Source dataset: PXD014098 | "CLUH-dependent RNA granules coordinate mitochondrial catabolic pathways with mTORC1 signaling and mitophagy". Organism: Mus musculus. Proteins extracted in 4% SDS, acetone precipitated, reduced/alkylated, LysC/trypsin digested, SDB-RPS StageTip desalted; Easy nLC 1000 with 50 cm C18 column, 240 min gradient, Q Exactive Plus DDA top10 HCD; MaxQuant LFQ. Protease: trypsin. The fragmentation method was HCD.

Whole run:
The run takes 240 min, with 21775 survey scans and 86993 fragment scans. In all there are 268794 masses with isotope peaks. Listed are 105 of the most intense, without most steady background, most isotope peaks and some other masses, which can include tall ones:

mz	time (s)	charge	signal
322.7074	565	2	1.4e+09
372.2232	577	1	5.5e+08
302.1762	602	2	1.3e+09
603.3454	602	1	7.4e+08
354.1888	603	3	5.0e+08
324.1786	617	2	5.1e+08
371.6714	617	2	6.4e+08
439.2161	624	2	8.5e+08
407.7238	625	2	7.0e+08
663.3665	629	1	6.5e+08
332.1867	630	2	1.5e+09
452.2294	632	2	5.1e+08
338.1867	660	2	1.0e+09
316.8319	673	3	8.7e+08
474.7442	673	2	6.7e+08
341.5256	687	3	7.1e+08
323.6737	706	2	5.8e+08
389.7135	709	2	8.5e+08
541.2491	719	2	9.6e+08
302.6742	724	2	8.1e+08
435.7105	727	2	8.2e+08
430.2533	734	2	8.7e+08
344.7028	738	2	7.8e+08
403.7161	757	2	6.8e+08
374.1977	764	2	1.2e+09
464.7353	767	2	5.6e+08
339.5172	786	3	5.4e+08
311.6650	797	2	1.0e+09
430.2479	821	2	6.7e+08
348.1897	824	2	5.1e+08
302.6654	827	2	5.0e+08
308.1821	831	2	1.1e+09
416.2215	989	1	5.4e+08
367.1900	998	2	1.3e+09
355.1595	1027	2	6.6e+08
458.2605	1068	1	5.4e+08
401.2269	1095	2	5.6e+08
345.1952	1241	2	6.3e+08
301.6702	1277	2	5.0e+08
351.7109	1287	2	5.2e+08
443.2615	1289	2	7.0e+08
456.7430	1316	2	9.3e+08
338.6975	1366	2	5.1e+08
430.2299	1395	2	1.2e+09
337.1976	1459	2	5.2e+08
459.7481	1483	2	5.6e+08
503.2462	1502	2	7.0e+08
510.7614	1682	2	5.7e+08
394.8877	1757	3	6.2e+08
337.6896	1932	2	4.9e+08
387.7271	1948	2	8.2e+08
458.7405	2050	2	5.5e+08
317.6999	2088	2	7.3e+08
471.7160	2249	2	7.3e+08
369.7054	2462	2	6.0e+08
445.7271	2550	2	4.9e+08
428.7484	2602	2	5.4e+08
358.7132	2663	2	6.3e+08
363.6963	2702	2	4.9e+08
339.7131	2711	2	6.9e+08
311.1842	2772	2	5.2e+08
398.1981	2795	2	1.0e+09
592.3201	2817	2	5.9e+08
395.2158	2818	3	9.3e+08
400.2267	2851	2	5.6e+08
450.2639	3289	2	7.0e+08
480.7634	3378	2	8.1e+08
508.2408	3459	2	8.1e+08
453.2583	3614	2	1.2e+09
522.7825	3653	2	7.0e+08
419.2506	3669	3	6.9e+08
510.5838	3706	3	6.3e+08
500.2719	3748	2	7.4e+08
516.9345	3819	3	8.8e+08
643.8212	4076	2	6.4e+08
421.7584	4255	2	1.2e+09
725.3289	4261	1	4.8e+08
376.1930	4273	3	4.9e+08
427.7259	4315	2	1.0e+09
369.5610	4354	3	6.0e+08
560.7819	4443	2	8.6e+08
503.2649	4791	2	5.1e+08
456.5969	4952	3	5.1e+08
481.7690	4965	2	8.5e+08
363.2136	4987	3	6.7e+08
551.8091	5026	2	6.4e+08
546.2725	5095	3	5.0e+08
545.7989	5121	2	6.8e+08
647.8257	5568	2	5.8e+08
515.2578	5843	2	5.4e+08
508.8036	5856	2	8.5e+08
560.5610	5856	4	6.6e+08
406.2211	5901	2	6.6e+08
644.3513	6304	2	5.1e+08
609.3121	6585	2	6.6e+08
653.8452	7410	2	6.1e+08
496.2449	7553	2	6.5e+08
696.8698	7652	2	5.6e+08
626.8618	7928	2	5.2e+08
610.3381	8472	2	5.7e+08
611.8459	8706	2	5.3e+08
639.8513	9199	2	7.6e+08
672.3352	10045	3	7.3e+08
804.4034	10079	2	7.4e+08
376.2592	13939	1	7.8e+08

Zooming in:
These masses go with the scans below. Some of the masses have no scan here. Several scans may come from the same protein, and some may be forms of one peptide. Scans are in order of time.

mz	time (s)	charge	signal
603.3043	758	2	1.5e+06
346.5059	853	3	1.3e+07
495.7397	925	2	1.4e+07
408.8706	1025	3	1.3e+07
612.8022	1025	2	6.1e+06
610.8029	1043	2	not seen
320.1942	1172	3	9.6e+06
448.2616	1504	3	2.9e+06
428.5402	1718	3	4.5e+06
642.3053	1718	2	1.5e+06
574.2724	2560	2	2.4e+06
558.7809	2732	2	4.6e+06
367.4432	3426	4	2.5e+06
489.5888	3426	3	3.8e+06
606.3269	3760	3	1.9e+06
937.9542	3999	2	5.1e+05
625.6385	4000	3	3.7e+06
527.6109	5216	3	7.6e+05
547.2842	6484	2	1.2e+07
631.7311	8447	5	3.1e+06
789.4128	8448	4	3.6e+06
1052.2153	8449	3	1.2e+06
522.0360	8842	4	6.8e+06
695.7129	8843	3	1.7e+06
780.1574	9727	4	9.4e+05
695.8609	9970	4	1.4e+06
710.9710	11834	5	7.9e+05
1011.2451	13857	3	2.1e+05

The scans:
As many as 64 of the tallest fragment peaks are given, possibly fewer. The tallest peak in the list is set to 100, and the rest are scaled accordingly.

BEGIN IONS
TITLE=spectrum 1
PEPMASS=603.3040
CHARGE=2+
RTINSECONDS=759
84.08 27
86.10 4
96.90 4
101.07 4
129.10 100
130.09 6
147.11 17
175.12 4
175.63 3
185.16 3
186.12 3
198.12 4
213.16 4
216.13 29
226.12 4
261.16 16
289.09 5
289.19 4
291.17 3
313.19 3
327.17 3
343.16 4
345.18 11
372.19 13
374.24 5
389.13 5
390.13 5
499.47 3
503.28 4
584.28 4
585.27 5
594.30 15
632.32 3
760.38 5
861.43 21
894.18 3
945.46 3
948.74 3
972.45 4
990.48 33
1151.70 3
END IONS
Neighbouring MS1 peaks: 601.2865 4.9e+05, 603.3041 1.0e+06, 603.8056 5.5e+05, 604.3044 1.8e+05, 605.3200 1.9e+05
Fragment assignments:
- y1, 147.11
- y2, 261.16
- y3, 374.24
- y4, 503.28
- y5, 632.32
- y6, 760.38
- y7, 861.43
- y8, 990.48
- b2, 216.13
- b3, 345.18
- b8, 945.46
- y1-H2O, 129.10
- y1-NH3, 130.09
- y8-H2O, 972.45
- b2-H2O, 198.12
- b3-H2O, 327.17
- b6-H2O++, 343.16
- parent-H2O++, 594.30
- K-NH3 immonium, 84.08
- L/I immonium, 86.10
- Q immonium, 101.07
Best match: SKETQEELNK, 99%

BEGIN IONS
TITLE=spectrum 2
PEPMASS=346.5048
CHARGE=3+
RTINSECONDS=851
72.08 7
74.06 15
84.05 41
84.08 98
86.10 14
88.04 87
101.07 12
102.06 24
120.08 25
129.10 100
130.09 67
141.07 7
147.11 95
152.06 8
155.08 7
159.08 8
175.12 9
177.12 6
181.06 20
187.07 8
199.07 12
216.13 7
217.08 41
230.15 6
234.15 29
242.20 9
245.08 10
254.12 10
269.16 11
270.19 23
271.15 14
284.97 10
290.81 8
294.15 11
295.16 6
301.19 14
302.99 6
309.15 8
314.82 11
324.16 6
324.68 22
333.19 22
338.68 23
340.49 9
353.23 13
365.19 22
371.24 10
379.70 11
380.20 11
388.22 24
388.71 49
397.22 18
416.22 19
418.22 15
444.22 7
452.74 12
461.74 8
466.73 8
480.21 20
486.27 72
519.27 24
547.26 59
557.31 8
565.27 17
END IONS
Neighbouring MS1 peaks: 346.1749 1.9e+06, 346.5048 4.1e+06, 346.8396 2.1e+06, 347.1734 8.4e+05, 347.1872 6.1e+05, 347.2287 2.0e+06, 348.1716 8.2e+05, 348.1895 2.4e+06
Fragment assignments:
- y1, 147.11
- y1++, 74.06
- y2, 234.15
- y4++, 269.16
- y5++, 333.19
- y6++, 397.22
- y7++, 461.74
- b2, 245.08
- y1-H2O, 129.10
- y1-NH3, 130.09
- y2-H2O, 216.13
- y5-NH3++, 324.68
- y6-H2O++, 388.22
- y6-NH3++, 388.71
- y7-H2O++, 452.74
- a1, 88.04
- a2, 217.08
- int(QRFS), 519.27
- E-H2O immonium, 84.05
- K-NH3 immonium, 84.08
- Q immonium, 101.07
- E immonium, 102.06
- F immonium, 120.08
Best match: DEQQRFSK, 99%

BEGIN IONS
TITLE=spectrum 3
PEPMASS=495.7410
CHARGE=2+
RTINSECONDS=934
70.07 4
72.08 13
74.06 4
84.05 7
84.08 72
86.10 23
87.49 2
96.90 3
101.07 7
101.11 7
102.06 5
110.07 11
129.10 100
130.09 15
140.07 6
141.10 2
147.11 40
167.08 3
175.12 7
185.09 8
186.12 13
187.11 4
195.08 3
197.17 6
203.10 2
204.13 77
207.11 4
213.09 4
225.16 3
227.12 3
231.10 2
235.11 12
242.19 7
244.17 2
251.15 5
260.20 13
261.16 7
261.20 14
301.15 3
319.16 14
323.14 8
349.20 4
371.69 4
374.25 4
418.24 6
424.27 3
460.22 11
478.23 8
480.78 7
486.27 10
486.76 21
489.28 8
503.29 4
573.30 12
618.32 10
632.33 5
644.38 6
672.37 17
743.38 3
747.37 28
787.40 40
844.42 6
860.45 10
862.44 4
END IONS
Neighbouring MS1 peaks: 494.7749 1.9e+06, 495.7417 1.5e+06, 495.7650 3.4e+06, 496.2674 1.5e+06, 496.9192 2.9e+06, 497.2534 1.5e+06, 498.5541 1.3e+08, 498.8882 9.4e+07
Relative to scan 1, the neutral mass is about 215.13 Da lighter. Recurring here: scan 1's y1, y2, y3, y4 and y5.
Fragment assignments:
- y1, 147.11
- y2, 261.16
- y3, 374.25
- y4, 503.29
- y5, 632.33
- b2, 231.10
- y1-H2O, 129.10
- y1-NH3, 130.09
- y4-NH3, 486.27
- y6-H2O++, 371.69
- y7-NH3, 844.42
- b2-H2O, 213.09
- a1, 102.06
- a2, 203.10
- T immonium, 74.06
- E-H2O immonium, 84.05
- K-NH3 immonium, 84.08
- L/I immonium, 86.10
- Q immonium, 101.07
- K immonium, 101.11
Best match: ETQEELNK, 99%

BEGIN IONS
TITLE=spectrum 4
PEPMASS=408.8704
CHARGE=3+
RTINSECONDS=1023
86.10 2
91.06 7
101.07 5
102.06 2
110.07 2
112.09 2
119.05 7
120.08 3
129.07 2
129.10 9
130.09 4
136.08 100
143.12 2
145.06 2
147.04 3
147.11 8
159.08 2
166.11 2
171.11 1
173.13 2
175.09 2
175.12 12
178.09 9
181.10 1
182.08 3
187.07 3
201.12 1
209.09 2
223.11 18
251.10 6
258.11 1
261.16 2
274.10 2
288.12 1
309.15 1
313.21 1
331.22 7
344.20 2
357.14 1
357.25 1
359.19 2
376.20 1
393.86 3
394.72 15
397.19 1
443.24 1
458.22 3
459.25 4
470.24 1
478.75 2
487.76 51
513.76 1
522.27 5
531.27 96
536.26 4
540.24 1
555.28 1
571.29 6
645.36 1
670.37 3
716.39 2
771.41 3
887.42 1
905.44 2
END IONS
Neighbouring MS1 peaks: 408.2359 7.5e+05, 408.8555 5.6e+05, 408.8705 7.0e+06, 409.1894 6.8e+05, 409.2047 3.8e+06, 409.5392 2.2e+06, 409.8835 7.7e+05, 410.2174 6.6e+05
Fragment assignments:
- y1, 175.12
- y2, 331.22
- y2++, 166.11
- y5++, 344.20
- y6++, 394.72
- y7++, 459.25
- y8++, 487.76
- y9++, 531.27
- b2, 251.10
- y2-H2O, 313.21
- y3-NH3, 443.24
- y4-NH3, 571.29
- y6-NH3, 771.41
- y8-H2O++, 478.75
- y9-H2O++, 522.27
- a2, 223.11
- int(SG), 145.06
- int(GE-CO), 159.08
- int(TV-CO), 173.13
- int(GE), 187.07
- int(TV), 201.12
- int(QE), 258.11
- int(SGE), 274.10
- int(GET), 288.12
- Q immonium, 101.07
- E immonium, 102.06
- R-NH3 immonium, 112.09
- Y immonium, 136.08
Best match: YSGETVQERR, 99%

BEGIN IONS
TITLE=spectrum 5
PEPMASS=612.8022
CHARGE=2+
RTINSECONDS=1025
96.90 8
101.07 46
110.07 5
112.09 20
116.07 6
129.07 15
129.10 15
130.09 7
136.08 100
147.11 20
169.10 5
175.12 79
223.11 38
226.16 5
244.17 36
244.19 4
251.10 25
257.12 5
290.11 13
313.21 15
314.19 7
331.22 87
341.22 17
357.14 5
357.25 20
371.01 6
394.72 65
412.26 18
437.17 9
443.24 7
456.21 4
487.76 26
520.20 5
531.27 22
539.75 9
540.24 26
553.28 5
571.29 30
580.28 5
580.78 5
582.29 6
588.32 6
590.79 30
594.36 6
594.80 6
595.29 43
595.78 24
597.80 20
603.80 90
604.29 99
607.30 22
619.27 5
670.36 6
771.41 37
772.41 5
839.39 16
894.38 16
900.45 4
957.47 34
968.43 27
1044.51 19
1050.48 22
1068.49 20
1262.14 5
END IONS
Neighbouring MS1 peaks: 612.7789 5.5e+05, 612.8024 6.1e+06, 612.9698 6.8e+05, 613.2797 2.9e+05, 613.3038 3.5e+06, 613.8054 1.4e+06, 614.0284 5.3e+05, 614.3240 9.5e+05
The same neutral mass as scan 4, in a different charge state and at about the same time. The peaks in common include that scan's b2, y1, y2, y6++, y8++ and y9++.
Fragment assignments:
- y1, 175.12
- y2, 331.22
- y4, 588.32
- y6++, 394.72
- y8++, 487.76
- y9++, 531.27
- b2, 251.10
- b4, 437.17
- b8, 894.38
- b9, 1050.48
- y2-H2O, 313.21
- y2-NH3, 314.19
- y3-NH3, 443.24
- y4-NH3, 571.29
- y5-NH3, 670.36
- y6-NH3, 771.41
- y7-NH3, 900.45
- y8-NH3, 957.47
- y9-NH3, 1044.51
- b3-H2O, 290.11
- b5-H2O, 520.20
- b6-H2O, 619.27
- a2, 223.11
- parent-H2O++, 603.80
- parent-NH3++, 604.29
- Q immonium, 101.07
- R-NH3 immonium, 112.09
- Y immonium, 136.08
Best match: YSGETVQERR, 99%

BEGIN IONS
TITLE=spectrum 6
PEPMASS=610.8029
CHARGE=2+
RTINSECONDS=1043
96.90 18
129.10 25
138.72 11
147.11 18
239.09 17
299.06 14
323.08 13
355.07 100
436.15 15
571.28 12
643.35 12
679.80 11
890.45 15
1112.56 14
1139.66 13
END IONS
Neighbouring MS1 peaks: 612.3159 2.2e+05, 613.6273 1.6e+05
Fragment assignments: no ion series assigned
Best match: no peptide assigned

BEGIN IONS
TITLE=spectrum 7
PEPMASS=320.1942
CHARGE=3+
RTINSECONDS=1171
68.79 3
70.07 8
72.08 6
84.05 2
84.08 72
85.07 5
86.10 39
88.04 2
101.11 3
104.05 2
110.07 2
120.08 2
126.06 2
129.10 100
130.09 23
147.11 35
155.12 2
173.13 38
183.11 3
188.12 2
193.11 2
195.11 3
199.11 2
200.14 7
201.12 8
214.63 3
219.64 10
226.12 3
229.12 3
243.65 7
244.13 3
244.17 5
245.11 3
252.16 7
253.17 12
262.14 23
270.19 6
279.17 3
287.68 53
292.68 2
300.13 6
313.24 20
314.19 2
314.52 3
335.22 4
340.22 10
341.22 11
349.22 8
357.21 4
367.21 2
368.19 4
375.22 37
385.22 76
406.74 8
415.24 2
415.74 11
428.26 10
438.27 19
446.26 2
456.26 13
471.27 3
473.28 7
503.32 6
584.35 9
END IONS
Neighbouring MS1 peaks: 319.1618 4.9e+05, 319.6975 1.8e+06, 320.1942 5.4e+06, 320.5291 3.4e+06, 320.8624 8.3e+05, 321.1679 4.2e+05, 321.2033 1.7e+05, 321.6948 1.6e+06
Fragment assignments:
- y1, 147.11
- y2, 262.14
- y3, 375.22
- y3++, 188.12
- y4, 503.32
- y4++, 252.16
- y5++, 287.68
- b3, 385.22
- b3++, 193.11
- b4, 456.26
- b5, 584.35
- b5++, 292.68
- b6++, 349.22
- b7++, 406.74
- y1-H2O, 129.10
- y1-NH3, 130.09
- y2-H2O, 244.13
- y2-NH3, 245.11
- y3-H2O, 357.21
- y4-NH3++, 243.65
- y5-NH3++, 279.17
- b3-H2O, 367.21
- b3-NH3, 368.19
- b6-H2O++, 340.22
- a1, 88.04
- a4, 428.26
- parent-H2O+++, 314.19
- parent-NH3+++, 314.52
- int(AK), 200.14
- int(LN(+0.98)-CO), 201.12
- int(LN(+0.98)), 229.12
- int(RL), 270.19
- K-NH3 immonium, 84.08
- L/I immonium, 86.10
- K immonium, 101.11
Best match: DRLAKLN(+0.98)K, 98%

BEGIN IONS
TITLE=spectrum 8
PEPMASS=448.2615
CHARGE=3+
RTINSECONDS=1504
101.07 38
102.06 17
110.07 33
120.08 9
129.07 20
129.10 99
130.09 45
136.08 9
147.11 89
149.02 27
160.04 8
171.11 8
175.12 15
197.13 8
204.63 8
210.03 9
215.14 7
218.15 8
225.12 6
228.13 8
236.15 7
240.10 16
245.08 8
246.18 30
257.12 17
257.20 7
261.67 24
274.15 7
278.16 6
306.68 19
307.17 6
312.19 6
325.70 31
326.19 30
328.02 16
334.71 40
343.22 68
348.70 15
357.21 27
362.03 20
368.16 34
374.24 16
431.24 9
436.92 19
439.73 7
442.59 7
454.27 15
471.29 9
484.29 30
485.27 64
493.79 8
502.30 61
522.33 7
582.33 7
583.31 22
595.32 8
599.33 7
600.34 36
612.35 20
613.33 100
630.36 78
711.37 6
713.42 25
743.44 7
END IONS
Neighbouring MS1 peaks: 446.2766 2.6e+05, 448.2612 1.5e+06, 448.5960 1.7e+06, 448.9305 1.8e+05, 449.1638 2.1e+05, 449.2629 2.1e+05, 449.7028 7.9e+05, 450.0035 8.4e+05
Fragment assignments:
- y1, 147.11
- y2, 246.18
- y3, 374.24
- y4, 502.30
- y5, 630.36
- y6, 743.44
- b2, 257.20
- b2++, 129.10
- b4, 471.29
- b4++, 236.15
- b5, 600.34
- b6, 713.42
- b6++, 357.21
- b8++, 485.27
- y1-NH3, 130.09
- y5-NH3, 613.33
- y5-NH3++, 307.17
- y10-NH3++, 599.33
- b4-NH3, 454.27
- b5-H2O, 582.33
- b5-NH3, 583.31
- b6-NH3++, 348.70
- parent-NH3+++, 442.59
- int(QV), 228.13
- int(DE), 245.08
- int(QQ), 257.12
- Q immonium, 101.07
- E immonium, 102.06
Best match: KKVDELQQQVK, 99%

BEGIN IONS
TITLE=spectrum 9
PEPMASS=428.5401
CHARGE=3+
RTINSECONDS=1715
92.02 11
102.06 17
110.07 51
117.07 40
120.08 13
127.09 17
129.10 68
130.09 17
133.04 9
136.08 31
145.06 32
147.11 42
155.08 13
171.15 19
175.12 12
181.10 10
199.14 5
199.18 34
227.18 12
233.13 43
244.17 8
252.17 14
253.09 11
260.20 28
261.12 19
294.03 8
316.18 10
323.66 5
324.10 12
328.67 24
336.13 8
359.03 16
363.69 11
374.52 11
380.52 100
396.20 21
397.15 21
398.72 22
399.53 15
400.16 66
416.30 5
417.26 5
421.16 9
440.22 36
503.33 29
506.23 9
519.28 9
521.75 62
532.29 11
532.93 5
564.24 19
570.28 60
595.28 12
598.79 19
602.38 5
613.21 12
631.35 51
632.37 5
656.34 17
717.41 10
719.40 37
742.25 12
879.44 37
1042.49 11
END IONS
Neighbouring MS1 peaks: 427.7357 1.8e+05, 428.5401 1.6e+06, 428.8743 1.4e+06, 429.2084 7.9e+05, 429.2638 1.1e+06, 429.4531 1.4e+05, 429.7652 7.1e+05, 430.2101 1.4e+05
Fragment assignments:
- y1, 147.11
- y3, 416.30
- y4, 503.33
- y4++, 252.17
- y5, 632.37
- y6, 719.40
- y7, 879.44
- y7++, 440.22
- y8, 1042.49
- y8++, 521.75
- y9++, 570.28
- y9+++, 380.52
- y10++, 598.79
- y10+++, 399.53
- b2, 145.06
- y1-H2O, 129.10
- y1-NH3, 130.09
- a2, 117.07
- int(PYC(+57.02)), 421.16
- E immonium, 102.06
- C(cam) immonium, 133.04
- Y immonium, 136.08
Best match: SGPYC(+57.02)SESIRK, 99%

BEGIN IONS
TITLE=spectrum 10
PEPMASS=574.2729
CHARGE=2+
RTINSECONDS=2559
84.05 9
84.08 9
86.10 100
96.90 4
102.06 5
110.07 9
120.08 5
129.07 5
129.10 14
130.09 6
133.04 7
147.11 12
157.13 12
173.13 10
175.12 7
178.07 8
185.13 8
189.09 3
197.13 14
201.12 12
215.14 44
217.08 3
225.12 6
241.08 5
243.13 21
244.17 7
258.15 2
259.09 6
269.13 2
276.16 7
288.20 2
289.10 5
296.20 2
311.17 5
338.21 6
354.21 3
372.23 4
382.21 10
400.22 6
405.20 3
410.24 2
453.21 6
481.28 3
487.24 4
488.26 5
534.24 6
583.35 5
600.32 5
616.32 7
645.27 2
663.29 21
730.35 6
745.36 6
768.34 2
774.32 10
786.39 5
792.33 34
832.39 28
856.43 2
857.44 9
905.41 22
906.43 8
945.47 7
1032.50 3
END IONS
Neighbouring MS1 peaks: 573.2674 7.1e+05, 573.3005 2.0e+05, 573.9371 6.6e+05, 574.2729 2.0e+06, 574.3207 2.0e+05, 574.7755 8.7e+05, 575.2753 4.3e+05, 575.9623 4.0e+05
Fragment assignments:
- y1, 147.11
- y2, 276.16
- y3, 405.20
- y4, 534.24
- y5, 663.29
- y6, 792.33
- y7, 905.41
- y7++, 453.21
- b2, 243.13
- y1-H2O, 129.10
- y1-NH3, 130.09
- y2-H2O, 258.15
- y5-H2O, 645.27
- y6-H2O, 774.32
- b2-H2O, 225.12
- b3-H2O, 338.21
- a1, 102.06
- a2, 215.14
- int(EE-H2O), 241.08
- int(EE), 259.09
- E-H2O immonium, 84.05
- K-NH3 immonium, 84.08
- L/I immonium, 86.10
Best match: EIIEEEEEK, 99%

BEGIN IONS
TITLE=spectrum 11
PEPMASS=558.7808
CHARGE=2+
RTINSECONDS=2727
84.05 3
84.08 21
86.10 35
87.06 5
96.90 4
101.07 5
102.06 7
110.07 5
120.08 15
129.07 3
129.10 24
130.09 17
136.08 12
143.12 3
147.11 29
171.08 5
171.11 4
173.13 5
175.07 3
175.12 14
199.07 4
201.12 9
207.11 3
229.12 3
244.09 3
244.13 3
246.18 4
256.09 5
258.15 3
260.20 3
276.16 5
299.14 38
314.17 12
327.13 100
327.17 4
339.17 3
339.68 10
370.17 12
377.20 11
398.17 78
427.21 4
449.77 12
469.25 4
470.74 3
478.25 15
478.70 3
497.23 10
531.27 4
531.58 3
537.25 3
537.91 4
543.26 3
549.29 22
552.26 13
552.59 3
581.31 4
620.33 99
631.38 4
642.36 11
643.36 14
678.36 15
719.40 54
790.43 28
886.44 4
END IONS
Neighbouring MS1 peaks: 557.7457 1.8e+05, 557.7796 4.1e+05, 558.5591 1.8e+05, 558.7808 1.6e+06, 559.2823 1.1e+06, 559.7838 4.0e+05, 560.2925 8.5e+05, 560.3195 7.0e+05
Fragment assignments: no ion series assigned
Best match: no peptide assigned

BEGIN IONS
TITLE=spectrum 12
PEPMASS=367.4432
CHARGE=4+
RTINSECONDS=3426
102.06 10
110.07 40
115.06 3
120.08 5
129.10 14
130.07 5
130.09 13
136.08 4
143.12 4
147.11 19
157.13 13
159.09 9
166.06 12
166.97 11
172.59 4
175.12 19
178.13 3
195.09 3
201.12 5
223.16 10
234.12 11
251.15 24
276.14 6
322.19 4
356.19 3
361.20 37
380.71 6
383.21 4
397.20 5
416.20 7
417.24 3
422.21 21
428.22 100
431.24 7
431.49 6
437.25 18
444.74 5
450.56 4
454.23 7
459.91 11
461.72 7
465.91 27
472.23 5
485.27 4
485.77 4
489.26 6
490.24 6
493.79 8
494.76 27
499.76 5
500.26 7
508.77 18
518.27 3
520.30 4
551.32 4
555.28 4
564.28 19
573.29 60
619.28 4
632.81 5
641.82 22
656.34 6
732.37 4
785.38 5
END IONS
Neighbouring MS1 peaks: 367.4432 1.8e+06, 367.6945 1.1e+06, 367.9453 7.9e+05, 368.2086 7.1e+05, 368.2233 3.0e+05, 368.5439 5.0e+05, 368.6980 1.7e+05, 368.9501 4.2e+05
Fragment assignments:
- y1, 175.12
- y2, 361.20
- y3, 490.24
- y4, 619.28
- y5, 732.37
- y6++, 444.74
- y7++, 508.77
- y8++, 573.29
- y9++, 641.82
- y9+++, 428.22
- y10+++, 465.91
- b3, 322.19
- b8++, 489.26
- y2-NH3++, 172.59
- y3-H2O, 472.23
- y7-H2O++, 499.76
- y7-NH3++, 500.26
- y8-H2O++, 564.28
- y9-H2O++, 632.81
- a2, 157.13
- int(LH-CO), 223.16
- int(LH), 251.15
- E immonium, 102.06
- H immonium, 110.07
- W immonium, 159.09
Best match: ALHEQRLEEWR, 99%

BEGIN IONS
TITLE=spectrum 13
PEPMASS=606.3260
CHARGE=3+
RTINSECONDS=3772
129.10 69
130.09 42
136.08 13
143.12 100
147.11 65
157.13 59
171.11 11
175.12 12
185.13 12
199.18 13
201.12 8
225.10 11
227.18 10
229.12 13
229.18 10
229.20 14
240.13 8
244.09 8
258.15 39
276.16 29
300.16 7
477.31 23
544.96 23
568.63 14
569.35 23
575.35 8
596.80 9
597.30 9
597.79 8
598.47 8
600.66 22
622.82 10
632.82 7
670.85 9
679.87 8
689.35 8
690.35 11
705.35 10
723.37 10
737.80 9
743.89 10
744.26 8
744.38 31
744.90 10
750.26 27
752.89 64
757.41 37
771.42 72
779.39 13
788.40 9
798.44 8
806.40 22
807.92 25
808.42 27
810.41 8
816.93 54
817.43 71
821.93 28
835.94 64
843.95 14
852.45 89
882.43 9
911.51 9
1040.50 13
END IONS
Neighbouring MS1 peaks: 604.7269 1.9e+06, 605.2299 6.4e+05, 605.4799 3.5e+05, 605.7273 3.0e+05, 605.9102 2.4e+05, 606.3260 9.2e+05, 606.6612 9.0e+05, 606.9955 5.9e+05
Fragment assignments:
- y1, 147.11
- y2, 276.16
- y10++, 622.82
- y12++, 752.89
- y13++, 816.93
- y13+++, 544.96
- y14++, 852.45
- y14+++, 568.63
- b2, 185.13
- b13++, 771.42
- b14++, 835.94
- y1-H2O, 129.10
- y1-NH3, 130.09
- y2-H2O, 258.15
- y11-NH3++, 670.85
- y12-H2O++, 743.89
- y12-NH3++, 744.38
- y13-H2O++, 807.92
- y13-NH3++, 808.42
- a2, 157.13
- parent-NH3+++, 600.66
- int(IG-CO), 143.12
- int(IG), 171.11
- int(NE), 244.09
- y13++ isotope, 817.43
Best match: LAQFIGNRRELNEEK, 85% / other, 15%

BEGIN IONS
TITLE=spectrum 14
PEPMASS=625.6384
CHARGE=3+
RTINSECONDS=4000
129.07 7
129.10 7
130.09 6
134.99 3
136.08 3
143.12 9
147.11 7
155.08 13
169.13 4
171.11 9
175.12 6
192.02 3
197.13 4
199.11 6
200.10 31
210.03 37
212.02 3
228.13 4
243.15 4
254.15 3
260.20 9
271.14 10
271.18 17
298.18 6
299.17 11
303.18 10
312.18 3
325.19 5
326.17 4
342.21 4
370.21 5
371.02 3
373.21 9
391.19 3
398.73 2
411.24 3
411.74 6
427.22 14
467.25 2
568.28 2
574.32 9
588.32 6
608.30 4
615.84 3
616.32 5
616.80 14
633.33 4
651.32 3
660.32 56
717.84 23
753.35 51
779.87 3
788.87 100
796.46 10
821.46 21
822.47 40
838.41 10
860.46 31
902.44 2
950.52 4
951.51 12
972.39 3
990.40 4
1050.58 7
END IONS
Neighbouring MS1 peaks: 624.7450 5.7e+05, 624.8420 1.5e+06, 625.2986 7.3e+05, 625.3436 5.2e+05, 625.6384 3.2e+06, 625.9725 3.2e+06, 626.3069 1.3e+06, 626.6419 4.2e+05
Fragment assignments:
- y1, 175.12
- y2, 303.18
- y4, 588.32
- y9++, 568.28
- y10++, 616.80
- y11++, 660.32
- y12++, 717.84
- y13++, 753.35
- y14++, 788.87
- y15++, 838.41
- y17++, 902.44
- b2, 129.07
- b3, 200.10
- b4, 299.17
- b5, 370.21
- y10-NH3++, 608.30
- y11-H2O++, 651.32
- y14-H2O++, 779.87
- a4, 271.18
- a5, 342.21
- int(AV-CO), 143.12
- int(PG), 155.08
- int(AV), 171.11
- int(GAV), 228.13
Best match: AGAVAADSPGFVEDREQR, 99%

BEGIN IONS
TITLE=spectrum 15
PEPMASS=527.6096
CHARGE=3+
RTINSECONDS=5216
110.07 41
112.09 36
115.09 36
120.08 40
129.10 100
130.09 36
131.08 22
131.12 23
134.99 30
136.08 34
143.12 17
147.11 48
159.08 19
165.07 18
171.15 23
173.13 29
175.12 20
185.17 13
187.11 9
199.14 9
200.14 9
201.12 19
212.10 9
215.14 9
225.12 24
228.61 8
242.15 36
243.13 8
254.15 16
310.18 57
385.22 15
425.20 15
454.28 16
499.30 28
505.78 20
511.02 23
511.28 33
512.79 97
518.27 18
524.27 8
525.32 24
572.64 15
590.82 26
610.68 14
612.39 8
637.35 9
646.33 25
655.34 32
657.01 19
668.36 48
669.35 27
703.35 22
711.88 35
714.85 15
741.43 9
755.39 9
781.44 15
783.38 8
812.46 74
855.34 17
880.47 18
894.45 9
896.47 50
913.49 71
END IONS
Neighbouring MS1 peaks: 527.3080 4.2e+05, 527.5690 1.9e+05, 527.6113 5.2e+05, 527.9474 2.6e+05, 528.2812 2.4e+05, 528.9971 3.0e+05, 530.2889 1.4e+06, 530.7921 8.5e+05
Fragment assignments:
- y1, 147.11
- y2, 310.18
- y3, 425.20
- y4, 524.27
- y5, 637.35
- y7, 894.45
- y10++, 590.82
- y11++, 655.34
- y12++, 711.88
- y13++, 755.39
- b2, 159.08
- y1-H2O, 129.10
- y1-NH3, 130.09
- y11-H2O++, 646.33
- b3-H2O, 254.15
- a2, 131.08
- Y immonium, 136.08
Best match: ASLESAKQELVDYK, 99%

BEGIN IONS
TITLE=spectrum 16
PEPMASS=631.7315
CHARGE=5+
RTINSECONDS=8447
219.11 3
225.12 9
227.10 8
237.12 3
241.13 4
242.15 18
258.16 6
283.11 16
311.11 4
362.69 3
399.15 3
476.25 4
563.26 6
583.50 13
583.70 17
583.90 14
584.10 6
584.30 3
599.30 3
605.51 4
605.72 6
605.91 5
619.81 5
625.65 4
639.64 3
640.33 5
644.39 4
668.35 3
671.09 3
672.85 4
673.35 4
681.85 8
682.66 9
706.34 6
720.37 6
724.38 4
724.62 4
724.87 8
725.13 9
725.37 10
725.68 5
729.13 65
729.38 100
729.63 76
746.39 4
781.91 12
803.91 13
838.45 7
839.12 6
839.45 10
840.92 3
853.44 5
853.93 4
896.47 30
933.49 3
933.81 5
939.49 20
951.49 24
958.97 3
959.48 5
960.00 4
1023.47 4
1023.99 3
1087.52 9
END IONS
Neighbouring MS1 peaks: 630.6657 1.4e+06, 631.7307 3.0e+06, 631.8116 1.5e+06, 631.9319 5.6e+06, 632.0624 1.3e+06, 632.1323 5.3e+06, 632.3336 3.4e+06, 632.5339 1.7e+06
Fragment assignments:
- y6, 724.38
- y6++, 362.69
- y12++, 681.85
- y14++, 781.91
- y15++, 838.45
- y22+++, 839.12
- y24+++, 896.47
- y25+++, 939.49
- y26^5, 583.50
- b2, 242.15
- y4-NH3++, 237.12
- b2-NH3, 225.12
- int(PEGD), 399.15
- y26^5 isotope, 583.70
- y26^5 2nd isotope, 583.90
- y26^5 3rd isotope, 584.10
- y22+++ isotope, 839.45
Best match: IQPEGDAQRIEELLSLPRNPSSPHQQSK, 90%

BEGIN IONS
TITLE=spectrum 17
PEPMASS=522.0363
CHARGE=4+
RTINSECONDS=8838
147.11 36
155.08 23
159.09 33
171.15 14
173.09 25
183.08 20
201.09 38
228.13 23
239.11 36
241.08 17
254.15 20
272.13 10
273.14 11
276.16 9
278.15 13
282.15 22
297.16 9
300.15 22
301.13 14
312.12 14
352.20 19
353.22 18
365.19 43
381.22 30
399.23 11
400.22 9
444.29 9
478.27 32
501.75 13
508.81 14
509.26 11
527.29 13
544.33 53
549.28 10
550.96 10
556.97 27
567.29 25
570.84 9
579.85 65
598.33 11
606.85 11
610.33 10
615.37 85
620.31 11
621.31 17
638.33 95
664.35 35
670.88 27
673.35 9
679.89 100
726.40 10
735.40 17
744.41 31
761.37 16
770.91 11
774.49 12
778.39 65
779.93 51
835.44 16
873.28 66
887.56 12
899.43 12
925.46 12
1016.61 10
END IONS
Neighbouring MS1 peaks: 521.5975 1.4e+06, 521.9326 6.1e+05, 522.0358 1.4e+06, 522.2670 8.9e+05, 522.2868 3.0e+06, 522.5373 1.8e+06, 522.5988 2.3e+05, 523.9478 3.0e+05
Fragment assignments:
- y1, 147.11
- y2, 276.16
- y6, 774.49
- y7, 887.56
- y7++, 444.29
- y8, 1016.61
- y8++, 508.81
- y9++, 544.33
- y10++, 579.85
- y11++, 615.37
- y12++, 679.89
- y13++, 744.41
- y14++, 779.93
- b2, 201.09
- b3, 300.15
- b4, 399.23
- b5, 527.29
- y10-H2O++, 570.84
- y11-NH3++, 606.85
- y12-H2O++, 670.88
- y13-H2O++, 735.40
- y15-NH3++, 835.44
- b2-H2O, 183.08
- b3-H2O, 282.15
- b4-H2O, 381.22
- a2, 173.09
- int(VQ), 228.13
- int(EAA), 272.13
Best match: EAVVQAEEAAAEITRKLEK, 99%

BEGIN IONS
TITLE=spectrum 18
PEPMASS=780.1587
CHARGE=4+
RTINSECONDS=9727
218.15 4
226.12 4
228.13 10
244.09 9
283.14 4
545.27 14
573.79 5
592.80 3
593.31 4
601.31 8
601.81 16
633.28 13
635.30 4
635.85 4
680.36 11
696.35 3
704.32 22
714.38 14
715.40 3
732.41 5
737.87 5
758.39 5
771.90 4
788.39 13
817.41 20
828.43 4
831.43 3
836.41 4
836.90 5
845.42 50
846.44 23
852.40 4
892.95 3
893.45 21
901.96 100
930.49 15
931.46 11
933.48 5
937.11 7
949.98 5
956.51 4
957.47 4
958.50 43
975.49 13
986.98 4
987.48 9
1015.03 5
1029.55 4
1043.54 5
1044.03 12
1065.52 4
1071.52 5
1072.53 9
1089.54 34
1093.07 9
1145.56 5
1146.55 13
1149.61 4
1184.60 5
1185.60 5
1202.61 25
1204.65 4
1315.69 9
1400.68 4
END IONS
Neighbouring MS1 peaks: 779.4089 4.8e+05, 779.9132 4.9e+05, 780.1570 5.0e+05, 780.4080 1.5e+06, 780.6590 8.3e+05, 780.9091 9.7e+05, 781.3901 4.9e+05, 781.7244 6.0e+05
Fragment assignments:
- y2, 218.15
- y12++, 680.36
- y13++, 737.87
- y14++, 788.39
- y15++, 845.42
- y16++, 901.96
- y17++, 958.50
- y18++, 1015.03
- b6, 732.41
- b7, 846.44
- b8, 975.49
- b9, 1089.54
- b9++, 545.27
- b10, 1202.61
- b10++, 601.81
- b11, 1315.69
- b18++, 1029.55
- y9-NH3, 1043.54
- y15-H2O++, 836.41
- y15-NH3++, 836.90
- y16-H2O++, 892.95
- y16-NH3++, 893.45
- y17-NH3++, 949.98
- b5-H2O, 601.31
- b6-H2O, 714.38
- b7-H2O, 828.43
- b8-H2O, 957.47
- b9-H2O, 1071.52
- b10-H2O, 1184.60
- b10-NH3, 1185.60
- b10-H2O++, 592.80
- int(IN), 228.13
- int(NE), 244.09
Best match: EAVRYINENLIINTDELGRDC(+57.02)LINAAK, 90%

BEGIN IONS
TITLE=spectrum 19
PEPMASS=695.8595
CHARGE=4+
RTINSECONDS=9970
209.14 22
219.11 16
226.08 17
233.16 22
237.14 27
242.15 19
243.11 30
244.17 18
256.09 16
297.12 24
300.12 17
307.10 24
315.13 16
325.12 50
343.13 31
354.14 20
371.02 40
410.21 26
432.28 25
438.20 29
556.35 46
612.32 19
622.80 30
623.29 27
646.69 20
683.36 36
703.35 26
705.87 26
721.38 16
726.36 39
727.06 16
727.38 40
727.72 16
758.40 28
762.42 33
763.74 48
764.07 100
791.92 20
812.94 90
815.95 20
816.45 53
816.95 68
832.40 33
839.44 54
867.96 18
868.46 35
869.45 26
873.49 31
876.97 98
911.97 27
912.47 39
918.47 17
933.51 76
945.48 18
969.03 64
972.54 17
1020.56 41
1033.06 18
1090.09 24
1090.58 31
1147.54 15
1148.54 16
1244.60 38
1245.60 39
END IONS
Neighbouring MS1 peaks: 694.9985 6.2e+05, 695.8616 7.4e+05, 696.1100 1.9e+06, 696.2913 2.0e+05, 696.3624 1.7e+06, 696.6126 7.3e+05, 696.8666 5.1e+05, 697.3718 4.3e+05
Fragment assignments:
- y4, 432.28
- y12++, 705.87
- y13++, 762.42
- y14++, 812.94
- y15++, 876.97
- y16++, 933.51
- y17++, 969.03
- y18++, 1033.06
- y19++, 1090.09
- y19+++, 727.06
- y15-H2O++, 867.96
- y15-NH3++, 868.46
- b3-H2O, 256.09
- b4-H2O, 343.13
Best match: EGSSLQNQALQTLQERLHEADATLK, 90%

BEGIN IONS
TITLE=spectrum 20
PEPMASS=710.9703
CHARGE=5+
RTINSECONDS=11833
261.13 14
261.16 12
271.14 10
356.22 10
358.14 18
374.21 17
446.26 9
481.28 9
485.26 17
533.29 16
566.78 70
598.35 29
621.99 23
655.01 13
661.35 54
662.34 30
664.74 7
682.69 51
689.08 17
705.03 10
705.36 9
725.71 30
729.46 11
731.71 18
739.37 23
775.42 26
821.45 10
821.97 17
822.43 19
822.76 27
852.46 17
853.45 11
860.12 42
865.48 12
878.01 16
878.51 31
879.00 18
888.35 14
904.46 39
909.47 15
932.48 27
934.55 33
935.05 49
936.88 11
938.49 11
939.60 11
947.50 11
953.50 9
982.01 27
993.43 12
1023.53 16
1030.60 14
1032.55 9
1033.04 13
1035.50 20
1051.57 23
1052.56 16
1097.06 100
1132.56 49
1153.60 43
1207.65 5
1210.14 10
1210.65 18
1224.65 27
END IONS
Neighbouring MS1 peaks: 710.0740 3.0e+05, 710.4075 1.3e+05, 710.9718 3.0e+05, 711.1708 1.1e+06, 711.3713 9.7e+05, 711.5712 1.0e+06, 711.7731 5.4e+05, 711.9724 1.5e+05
Fragment assignments:
- y4, 446.26
- y5, 533.29
- y6, 662.34
- y7, 775.42
- y8, 904.46
- y9, 1035.50
- y10, 1132.56
- y10++, 566.78
- b15++, 932.48
- b15+++, 621.99
- b16++, 982.01
- b16+++, 655.01
- b17++, 1032.55
- b18++, 1097.06
- b18+++, 731.71
- b19++, 1153.60
- b20++, 1210.14
- b17-H2O++, 1023.53
- int(ELL), 356.22
- int(PME), 358.14
- b20++ isotope, 1210.65
Best match: ALHEQRLEEWRSSLQVTELLPMEIESGLEK, 90%

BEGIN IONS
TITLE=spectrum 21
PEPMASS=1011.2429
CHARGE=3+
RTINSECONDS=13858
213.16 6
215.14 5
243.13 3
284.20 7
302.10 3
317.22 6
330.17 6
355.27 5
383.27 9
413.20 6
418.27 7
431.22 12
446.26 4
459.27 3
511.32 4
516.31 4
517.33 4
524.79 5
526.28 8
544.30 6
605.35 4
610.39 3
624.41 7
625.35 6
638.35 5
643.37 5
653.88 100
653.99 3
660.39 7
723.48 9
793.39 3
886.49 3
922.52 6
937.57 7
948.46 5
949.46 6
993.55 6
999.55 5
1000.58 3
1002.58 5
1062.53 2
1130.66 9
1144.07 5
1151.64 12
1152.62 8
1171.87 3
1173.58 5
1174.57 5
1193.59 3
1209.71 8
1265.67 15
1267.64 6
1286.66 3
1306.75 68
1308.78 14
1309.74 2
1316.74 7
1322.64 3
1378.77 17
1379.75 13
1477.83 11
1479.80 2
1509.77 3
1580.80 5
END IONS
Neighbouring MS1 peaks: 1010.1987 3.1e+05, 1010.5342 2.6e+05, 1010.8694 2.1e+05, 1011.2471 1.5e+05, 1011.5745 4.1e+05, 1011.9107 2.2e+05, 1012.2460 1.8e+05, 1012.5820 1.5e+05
Fragment assignments: no ion series assigned
Best match: none found

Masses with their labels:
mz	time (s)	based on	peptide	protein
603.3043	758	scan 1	SKETQEELNK	Golga5
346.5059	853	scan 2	DEQQRFSK	Timmdc1
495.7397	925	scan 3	ETQEELNK	Golga5
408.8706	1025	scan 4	YSGETVQERR	Timmdc1
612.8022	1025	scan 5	YSGETVQERR	Timmdc1
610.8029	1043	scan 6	unlabelled	-
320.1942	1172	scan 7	DRLAKLN(+0.98)K	Rad50
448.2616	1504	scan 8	KKVDELQQQVK	Golga5
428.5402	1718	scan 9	SGPYC(+57.02)SESIRK	Prcp
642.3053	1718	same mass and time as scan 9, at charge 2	SGPYC(+57.02)SESIRK	Prcp
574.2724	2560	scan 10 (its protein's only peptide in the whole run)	EIIEEEEEK	Pde3b (rests on one peptide)
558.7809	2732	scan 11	unlabelled	-
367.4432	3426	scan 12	ALHEQRLEEWR	Timmdc1
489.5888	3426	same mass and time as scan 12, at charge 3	ALHEQRLEEWR	Timmdc1
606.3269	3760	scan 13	LAQFIGNRRELNEEK	Nop56
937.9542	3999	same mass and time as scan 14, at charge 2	AGAVAADSPGFVEDREQR	Timmdc1
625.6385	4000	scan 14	AGAVAADSPGFVEDREQR	Timmdc1
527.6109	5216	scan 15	ASLESAKQELVDYK	Golga5
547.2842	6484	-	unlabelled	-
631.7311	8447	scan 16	IQPEGDAQRIEELLSLPRNPSSPHQQSK	Timmdc1
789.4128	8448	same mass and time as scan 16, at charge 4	IQPEGDAQRIEELLSLPRNPSSPHQQSK	Timmdc1
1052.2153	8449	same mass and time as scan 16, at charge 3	IQPEGDAQRIEELLSLPRNPSSPHQQSK	Timmdc1
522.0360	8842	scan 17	EAVVQAEEAAAEITRKLEK	Nop56
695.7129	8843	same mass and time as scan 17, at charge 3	EAVVQAEEAAAEITRKLEK	Nop56
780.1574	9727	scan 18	EAVRYINENLIINTDELGRDC(+57.02)LINAAK	Tcp1
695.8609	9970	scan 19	EGSSLQNQALQTLQERLHEADATLK	Golga5
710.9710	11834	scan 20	ALHEQRLEEWRSSLQVTELLPMEIESGLEK	Timmdc1
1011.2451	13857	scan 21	unlabelled	-

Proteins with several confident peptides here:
- Scans 1, 3, 8, 15 and 19: 5 peptides of Golgin subfamily A member 5 (Golga5, Q9QYE6). These scans cover residues 250-259, 336-360, 403-413 and 417-430 of its 729 residues.
- Scans 2, 4, 5, 12, 14, 16 and 20: 6 peptides of Complex I assembly factor TIMMDC1, mitochondrial (Timmdc1, Q8BUY5). These scans cover residues 25-42, 65-72, 212-221 and 227-284 of its 285 residues.
- Scans 13 and 17: 2 peptides of Nucleolar protein 56 (Nop56, Q9D6Z1). These scans cover residues 213-227 and 423-441 of its 580 residues.